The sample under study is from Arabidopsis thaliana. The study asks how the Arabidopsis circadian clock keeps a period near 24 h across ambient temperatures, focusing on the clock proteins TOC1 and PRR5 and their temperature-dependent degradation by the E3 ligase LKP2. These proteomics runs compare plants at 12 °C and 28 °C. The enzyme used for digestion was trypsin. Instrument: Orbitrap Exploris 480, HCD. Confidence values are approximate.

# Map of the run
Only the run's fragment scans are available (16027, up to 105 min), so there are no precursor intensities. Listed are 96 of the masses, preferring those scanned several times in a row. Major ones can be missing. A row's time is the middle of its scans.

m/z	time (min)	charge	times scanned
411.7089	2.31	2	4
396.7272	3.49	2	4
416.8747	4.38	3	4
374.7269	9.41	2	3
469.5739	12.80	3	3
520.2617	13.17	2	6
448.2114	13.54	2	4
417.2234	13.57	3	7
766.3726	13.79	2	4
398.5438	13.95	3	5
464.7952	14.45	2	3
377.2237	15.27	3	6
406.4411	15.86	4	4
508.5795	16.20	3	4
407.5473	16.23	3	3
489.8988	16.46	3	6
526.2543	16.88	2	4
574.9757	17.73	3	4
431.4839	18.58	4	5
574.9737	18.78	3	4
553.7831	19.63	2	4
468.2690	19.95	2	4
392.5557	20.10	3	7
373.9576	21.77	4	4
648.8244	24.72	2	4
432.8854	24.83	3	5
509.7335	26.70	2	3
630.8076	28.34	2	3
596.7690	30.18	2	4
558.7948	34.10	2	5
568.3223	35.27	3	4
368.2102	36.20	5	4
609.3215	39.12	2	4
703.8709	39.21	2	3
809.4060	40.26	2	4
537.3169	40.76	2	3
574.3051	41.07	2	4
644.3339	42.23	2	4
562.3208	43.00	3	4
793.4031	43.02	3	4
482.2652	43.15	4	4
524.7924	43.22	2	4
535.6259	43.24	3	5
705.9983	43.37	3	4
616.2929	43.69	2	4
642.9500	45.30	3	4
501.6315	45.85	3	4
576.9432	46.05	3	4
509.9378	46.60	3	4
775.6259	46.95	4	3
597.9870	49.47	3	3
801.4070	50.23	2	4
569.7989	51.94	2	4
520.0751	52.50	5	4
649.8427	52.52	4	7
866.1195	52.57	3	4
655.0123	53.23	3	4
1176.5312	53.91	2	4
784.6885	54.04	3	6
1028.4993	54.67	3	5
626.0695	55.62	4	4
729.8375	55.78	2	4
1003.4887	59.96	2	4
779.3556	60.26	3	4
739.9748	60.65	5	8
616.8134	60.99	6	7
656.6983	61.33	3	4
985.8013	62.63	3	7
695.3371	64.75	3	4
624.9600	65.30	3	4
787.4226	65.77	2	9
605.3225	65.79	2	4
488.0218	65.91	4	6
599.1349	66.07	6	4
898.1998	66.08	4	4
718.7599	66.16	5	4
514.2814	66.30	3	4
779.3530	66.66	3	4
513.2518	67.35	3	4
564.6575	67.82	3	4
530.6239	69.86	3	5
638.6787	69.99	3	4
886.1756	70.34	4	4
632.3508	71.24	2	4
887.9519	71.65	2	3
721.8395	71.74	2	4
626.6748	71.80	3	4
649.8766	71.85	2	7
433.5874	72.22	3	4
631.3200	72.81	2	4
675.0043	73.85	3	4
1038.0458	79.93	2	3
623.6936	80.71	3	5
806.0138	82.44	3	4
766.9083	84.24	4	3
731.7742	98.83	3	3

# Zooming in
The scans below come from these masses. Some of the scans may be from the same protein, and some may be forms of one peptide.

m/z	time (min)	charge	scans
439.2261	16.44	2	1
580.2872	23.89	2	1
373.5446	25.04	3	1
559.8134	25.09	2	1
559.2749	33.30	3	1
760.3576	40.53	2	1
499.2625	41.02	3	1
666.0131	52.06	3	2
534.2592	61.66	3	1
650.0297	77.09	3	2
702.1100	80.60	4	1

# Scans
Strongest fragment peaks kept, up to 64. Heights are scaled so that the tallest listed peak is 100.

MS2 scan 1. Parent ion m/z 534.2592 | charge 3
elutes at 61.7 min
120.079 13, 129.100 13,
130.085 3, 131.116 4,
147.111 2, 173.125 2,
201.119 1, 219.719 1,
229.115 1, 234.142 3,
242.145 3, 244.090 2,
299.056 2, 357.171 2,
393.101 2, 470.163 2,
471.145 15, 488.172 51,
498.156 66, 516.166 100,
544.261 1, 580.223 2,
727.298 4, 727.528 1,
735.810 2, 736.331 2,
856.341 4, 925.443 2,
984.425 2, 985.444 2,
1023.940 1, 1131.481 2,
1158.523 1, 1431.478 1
Ranked matches:
- LQDLFKEFGC[Carbamidomethyl]ESK - high, 90%
Peak annotations: 120.079 -> immonium F, 129.100 -> y(1)-H2O, 130.085 -> y(1)-NH3, 147.111 -> y(1), 234.142 -> y(2), 242.145 -> b(2), 357.171 -> b(3), 727.298 -> y(6), 856.341 -> y(7), 984.425 -> y(8)

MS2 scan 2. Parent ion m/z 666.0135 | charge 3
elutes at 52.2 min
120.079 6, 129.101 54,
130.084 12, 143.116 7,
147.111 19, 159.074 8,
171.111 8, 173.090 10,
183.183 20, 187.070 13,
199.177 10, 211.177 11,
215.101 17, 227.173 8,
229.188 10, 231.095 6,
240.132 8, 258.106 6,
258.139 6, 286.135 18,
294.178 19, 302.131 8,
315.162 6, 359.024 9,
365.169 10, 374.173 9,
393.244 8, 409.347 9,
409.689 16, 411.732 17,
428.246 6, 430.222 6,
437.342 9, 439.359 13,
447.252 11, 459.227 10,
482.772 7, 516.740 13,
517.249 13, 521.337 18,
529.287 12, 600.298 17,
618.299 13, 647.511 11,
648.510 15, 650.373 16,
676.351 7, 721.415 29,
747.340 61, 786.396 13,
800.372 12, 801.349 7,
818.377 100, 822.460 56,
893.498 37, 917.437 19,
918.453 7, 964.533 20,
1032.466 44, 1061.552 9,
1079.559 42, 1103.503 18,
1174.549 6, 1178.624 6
Ranked matches:
- DITVGGKDSTEAVVKGEYK - low, 60%
- other - low, 40%
Peak annotations: 129.101 -> y(1)-H2O, 130.084 -> y(1)-NH3, 147.111 -> y(1), 411.732 -> y(7)(2+), 447.252 -> y(8)(2+), 786.396 -> b(8), 822.460 -> y(7), 893.498 -> y(8), 1103.503 -> b(11), 1174.549 -> b(12)

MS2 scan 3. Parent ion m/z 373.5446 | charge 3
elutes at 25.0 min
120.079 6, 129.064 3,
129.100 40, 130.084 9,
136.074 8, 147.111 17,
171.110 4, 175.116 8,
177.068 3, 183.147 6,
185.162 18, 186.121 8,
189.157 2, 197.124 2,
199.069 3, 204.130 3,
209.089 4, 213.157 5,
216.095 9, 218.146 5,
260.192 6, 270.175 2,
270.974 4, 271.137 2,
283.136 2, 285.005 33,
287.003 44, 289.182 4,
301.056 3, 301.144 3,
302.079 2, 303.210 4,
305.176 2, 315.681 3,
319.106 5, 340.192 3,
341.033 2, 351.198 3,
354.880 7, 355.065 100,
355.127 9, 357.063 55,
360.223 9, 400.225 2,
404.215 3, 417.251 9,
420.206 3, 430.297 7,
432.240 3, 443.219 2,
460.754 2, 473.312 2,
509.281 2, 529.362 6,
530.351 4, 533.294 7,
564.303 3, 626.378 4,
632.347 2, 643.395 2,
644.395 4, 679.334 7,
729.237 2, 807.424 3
Ranked matches:
- TPLKDGFAAAK - high, 90%
Peak annotations: 120.079 -> immonium F, 129.100 -> y(1)-H2O, 130.084 -> y(1)-NH3, 147.111 -> y(1), 171.110 -> a(2), 218.146 -> y(2), 289.182 -> y(3), 360.223 -> y(4), 404.215 -> y(8)(2+), 460.754 -> y(9)(2+), 509.281 -> y(10)(2+), 564.303 -> y(6), 679.334 -> y(7), 807.424 -> y(8)

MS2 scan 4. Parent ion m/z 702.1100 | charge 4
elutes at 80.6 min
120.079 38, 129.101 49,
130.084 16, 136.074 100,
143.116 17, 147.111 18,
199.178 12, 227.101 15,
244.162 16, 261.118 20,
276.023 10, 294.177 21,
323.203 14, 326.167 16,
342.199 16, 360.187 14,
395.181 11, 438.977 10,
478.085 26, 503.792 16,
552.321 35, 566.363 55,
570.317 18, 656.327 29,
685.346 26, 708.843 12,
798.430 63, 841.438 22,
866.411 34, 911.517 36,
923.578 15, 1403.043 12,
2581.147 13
Ranked matches:
- LRVDGDGKPYVTDNSNYIIDLYFK - high, 90%
Peak annotations: 120.079 -> immonium F, 129.101 -> y(1)-H2O, 130.084 -> y(1)-NH3, 136.074 -> immonium Y, 147.111 -> y(1), 261.118 -> internal PY, 294.177 -> y(2), 342.199 -> internal IID, 360.187 -> internal PYV, 570.317 -> y(4), 656.327 -> b(6), 685.346 -> y(5), 708.843 -> b(13)(2+), 798.430 -> y(6), 841.438 -> b(8), 866.411 -> b(16)(2+), 911.517 -> y(7)

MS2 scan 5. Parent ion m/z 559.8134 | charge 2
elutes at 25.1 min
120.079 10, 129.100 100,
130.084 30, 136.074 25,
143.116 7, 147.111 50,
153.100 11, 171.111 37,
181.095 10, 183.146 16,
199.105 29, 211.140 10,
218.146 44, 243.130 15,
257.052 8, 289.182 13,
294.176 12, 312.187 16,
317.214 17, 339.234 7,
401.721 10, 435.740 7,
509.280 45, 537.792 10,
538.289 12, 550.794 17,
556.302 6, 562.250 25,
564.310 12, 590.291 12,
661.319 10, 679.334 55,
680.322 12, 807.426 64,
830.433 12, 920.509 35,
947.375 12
Same neutral mass as scan 3, at another charge and at about the same time. Recurring here: scan 3's y(1), y(2), y(3), y(6), y(7), y(8) and y(10)(2+).
Ranked matches:
- TPLKDGFAAAK - very high, 99%
Peak annotations: 120.079 -> immonium F, 129.100 -> y(1)-H2O, 130.084 -> y(1)-NH3, 147.111 -> y(1), 171.111 -> a(2), 181.095 -> b(2)-H2O, 183.146 -> internal PL-CO, 199.105 -> b(2), 211.140 -> internal PL, 218.146 -> y(2), 289.182 -> y(3), 294.176 -> b(3)-H2O, 312.187 -> b(3), 339.234 -> internal PLK, 509.280 -> y(10)(2+), 538.289 -> b(5)-NH3, 550.794 -> prec-H2O(2+), 564.310 -> y(6), 661.319 -> y(7)-H2O, 679.334 -> y(7), 807.426 -> y(8), 830.433 -> b(8), 920.509 -> y(9)

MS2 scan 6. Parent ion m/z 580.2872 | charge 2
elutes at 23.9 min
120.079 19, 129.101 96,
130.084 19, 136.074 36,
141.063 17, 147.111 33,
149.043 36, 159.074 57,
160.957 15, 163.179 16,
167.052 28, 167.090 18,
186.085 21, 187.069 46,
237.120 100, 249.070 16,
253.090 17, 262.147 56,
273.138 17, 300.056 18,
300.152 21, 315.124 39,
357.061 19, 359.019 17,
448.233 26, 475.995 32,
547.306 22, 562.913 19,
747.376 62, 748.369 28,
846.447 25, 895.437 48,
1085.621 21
Ranked matches: unknown

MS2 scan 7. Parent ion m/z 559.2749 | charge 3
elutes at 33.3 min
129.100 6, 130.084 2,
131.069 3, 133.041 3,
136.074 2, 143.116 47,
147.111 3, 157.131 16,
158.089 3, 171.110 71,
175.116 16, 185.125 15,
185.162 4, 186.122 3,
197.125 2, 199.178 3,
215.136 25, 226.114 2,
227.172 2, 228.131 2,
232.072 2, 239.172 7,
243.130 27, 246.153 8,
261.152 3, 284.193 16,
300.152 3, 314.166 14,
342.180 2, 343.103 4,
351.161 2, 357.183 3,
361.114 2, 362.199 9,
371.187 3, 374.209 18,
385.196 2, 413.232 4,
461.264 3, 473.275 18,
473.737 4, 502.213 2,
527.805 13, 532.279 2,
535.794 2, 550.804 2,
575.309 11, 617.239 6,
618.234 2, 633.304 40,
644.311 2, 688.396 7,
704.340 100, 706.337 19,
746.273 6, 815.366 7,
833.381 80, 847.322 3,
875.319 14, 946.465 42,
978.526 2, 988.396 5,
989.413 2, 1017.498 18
Ranked matches:
- RGQC[Carbamidomethyl]DEELINVTNK - high, 90%
Peak annotations: 129.100 -> y(1)-H2O, 130.084 -> y(1)-NH3, 133.041 -> immonium C(cam), 147.111 -> y(1), 261.152 -> y(2), 342.180 -> b(3), 362.199 -> y(3), 461.264 -> y(4), 502.213 -> b(4), 575.309 -> y(5), 617.239 -> b(5), 688.396 -> y(6), 746.273 -> b(6), 847.322 -> a(7), 875.319 -> b(7), 988.396 -> b(8)
Apparently also in the isolation window: VALEAC[Carbamidomethyl]VQAR, 2+, precursor 558.79. Ions: 171.110 -> b(2), 175.116 -> y(1), 246.153 -> y(2), 284.193 -> b(3), 374.209 -> y(3), 413.232 -> b(4), 473.275 -> y(4), 633.304 -> y(5), 704.340 -> y(6), 833.381 -> y(7), 946.465 -> y(8), 1017.498 -> y(9)

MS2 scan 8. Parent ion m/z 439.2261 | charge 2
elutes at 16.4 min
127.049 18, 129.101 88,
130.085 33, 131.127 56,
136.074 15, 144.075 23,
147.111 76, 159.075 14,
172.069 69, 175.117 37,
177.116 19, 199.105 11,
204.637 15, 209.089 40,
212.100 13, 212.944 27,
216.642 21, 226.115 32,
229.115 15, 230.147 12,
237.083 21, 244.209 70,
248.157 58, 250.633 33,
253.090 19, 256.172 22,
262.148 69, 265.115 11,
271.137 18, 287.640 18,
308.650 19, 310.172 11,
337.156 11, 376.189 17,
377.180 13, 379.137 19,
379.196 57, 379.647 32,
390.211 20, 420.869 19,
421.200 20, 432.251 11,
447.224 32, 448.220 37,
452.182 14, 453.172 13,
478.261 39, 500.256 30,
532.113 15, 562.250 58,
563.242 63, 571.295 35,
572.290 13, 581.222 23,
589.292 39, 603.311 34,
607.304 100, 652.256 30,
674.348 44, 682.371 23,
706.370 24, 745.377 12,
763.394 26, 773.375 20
Ranked matches:
- NGVEVMTK - very high, 99%
Peak annotations: 129.101 -> y(1)-H2O, 130.085 -> y(1)-NH3, 144.075 -> a(2), 147.111 -> y(1), 172.069 -> b(2), 230.147 -> y(2)-H2O, 248.157 -> y(2), 271.137 -> b(3), 379.196 -> y(3), 478.261 -> y(4), 589.292 -> y(5)-H2O, 607.304 -> y(5), 706.370 -> y(6), 745.377 -> y(7)-H2O, 763.394 -> y(7)
Apparently also in the isolation window: RVPM[Oxidation]AAAGNGLSR, 3+, precursor 439.23. Ions: 175.117 -> y(1), 256.172 -> b(2), 262.148 -> y(2), 432.251 -> y(4), 500.256 -> b(4), 571.295 -> b(5), 603.311 -> y(6), 674.348 -> y(7)

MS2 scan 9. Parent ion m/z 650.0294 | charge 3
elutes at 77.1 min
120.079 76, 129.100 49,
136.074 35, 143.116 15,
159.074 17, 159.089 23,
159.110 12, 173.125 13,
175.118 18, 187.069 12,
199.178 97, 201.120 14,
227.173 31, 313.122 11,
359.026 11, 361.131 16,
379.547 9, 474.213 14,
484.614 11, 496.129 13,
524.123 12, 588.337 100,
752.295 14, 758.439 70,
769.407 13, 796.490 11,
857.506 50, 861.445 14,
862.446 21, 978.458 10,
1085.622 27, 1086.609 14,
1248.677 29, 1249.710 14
Ranked matches:
- LLSSGELYDIVGIPTSKR - high, 90%
Peak annotations: 136.074 -> immonium Y, 159.074 -> internal GE-CO, 173.125 -> internal LS-CO, 175.118 -> y(1), 187.069 -> internal GE, 199.178 -> a(2), 201.120 -> internal LS, 227.173 -> b(2), 361.131 -> internal SSGE, 588.337 -> y(5), 758.439 -> y(7), 857.506 -> y(8), 861.445 -> y(16)(2+), 978.458 -> b(9), 1085.622 -> y(10), 1248.677 -> y(11)

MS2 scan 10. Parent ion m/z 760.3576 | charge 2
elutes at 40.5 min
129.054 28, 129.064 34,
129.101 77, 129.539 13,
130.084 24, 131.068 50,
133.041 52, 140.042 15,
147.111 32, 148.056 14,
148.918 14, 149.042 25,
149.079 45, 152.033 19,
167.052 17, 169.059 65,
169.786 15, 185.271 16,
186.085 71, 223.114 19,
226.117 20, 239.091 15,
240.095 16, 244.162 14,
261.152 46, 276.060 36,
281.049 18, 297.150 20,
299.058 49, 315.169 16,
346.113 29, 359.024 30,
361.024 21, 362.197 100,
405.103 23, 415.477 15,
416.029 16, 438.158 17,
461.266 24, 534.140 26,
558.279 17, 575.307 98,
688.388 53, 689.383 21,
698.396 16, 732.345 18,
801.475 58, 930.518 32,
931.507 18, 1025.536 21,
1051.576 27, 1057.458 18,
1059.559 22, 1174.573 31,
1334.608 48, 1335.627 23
Against scan 7, this peptide measures about 156.10 Da lighter. Recurring here: that scan's y(1), y(2), y(3), y(4), y(5) and y(6). Shifted by that mass: scan 7's b(3) to 186.085 (b(2) here), b(4) to 346.113 (b(3) here).
Ranked matches:
- GQC[Carbamidomethyl]DEELINVTNK - very high, 99%
Peak annotations: 129.101 -> y(1)-H2O, 130.084 -> y(1)-NH3, 133.041 -> immonium C(cam), 147.111 -> y(1), 169.059 -> b(2)-NH3, 186.085 -> b(2), 261.152 -> y(2), 276.060 -> internal C[Carbamidomethyl]D, 346.113 -> b(3), 362.197 -> y(3), 405.103 -> internal C[Carbamidomethyl]DE, 461.266 -> y(4), 534.140 -> internal C[Carbamidomethyl]DEE, 558.279 -> y(5)-NH3, 575.307 -> y(5), 688.388 -> y(6), 801.475 -> y(7), 930.518 -> y(8), 1059.559 -> y(9), 1174.573 -> y(10), 1334.608 -> y(11)

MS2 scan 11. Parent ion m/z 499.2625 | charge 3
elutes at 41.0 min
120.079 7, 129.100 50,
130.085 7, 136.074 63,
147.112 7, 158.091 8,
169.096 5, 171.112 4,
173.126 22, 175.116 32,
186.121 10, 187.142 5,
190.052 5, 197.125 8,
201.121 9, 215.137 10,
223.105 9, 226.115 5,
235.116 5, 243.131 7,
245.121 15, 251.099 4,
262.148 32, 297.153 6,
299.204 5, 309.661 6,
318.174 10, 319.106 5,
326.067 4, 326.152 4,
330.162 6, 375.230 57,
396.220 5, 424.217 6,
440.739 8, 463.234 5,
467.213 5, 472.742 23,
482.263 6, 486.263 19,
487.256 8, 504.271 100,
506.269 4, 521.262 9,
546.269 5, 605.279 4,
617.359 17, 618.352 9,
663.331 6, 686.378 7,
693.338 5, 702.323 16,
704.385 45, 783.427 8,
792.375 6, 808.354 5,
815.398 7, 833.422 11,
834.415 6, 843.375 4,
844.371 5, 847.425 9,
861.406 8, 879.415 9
Ranked matches:
- GKLNSYESLELSR - very high, 98%
Peak annotations: 136.074 -> immonium Y, 158.091 -> y(1)-NH3, 169.096 -> b(2)-NH3, 173.126 -> internal SL-CO, 175.116 -> y(1), 186.121 -> b(2), 201.121 -> internal SL, 215.137 -> internal LE-CO, 223.105 -> internal SY-CO, 243.131 -> internal LE, 245.121 -> y(2)-NH3, 251.099 -> internal SY, 262.148 -> y(2), 299.204 -> b(3), 330.162 -> internal ESL, 375.230 -> y(3), 396.220 -> b(4)-NH3, 482.263 -> b(5)-H2O, 486.263 -> y(4)-H2O, 504.271 -> y(4), 617.359 -> y(5), 663.331 -> b(6), 686.378 -> y(6)-H2O, 704.385 -> y(6), 792.375 -> b(7), 833.422 -> y(7), 861.406 -> b(8)-H2O, 879.415 -> b(8)

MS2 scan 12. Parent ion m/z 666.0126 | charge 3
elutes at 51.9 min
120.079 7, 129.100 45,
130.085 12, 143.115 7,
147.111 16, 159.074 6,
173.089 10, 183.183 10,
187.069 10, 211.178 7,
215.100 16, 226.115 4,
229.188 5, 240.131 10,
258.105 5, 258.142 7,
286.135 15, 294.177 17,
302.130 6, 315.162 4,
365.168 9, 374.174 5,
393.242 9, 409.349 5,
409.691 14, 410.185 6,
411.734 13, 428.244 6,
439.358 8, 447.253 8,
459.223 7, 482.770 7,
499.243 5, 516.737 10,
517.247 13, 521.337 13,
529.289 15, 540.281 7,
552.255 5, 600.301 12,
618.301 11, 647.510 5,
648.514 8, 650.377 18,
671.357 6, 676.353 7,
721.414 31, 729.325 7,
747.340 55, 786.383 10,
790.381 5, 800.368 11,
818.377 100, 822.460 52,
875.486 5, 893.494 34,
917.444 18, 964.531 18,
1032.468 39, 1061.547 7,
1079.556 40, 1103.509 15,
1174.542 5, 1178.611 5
Ranked matches:
- DITVGGKDSTEAVVKGEYK - low, 60%
- other - low, 40%
Peak annotations: 129.100 -> y(1)-H2O, 130.085 -> y(1)-NH3, 147.111 -> y(1), 411.734 -> y(7)(2+), 447.253 -> y(8)(2+), 552.255 -> b(11)(2+), 671.357 -> b(7), 786.383 -> b(8), 822.460 -> y(7), 875.486 -> y(8)-H2O, 893.494 -> y(8), 1103.509 -> b(11), 1174.542 -> b(12)

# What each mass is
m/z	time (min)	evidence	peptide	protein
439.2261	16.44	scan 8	NGVEVMTK	RPI3
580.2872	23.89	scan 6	no label	-
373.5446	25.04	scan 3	TPLKDGFAAAK	RPI3
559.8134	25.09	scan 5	TPLKDGFAAAK	RPI3
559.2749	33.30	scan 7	RGQC[Carbamidomethyl]DEELINVTNK	CHC1 (or a close relative)
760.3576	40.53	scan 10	GQC[Carbamidomethyl]DEELINVTNK	CHC1 (or a close relative)
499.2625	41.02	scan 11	GKLNSYESLELSR	CHC1 (or a close relative)
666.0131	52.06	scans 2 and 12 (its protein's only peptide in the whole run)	DITVGGKDSTEAVVKGEYK (uncertain)	DLD, if the peptide is right (rests on one peptide)
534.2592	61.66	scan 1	LQDLFKEFGC[Carbamidomethyl]ESK	RPI3
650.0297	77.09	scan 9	LLSSGELYDIVGIPTSKR	RPI3
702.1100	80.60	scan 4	LRVDGDGKPYVTDNSNYIIDLYFK	RPI3

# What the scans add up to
- Scans 1, 3, 4, 5, 8 and 9: 5 peptides of Probable ribose-5-phosphate isomerase 3, chloroplastic (RPI3, Q9S726). These scans cover residues 84-101, 195-242 and 269-276 of its 276 residues.
- Scans 7, 10 and 11: 3 peptides of Clathrin heavy chain 1 (CHC1, Q0WNJ6). These scans cover residues 438-450 and 937-950 of its 1705 residues. Each could also come from a close relative.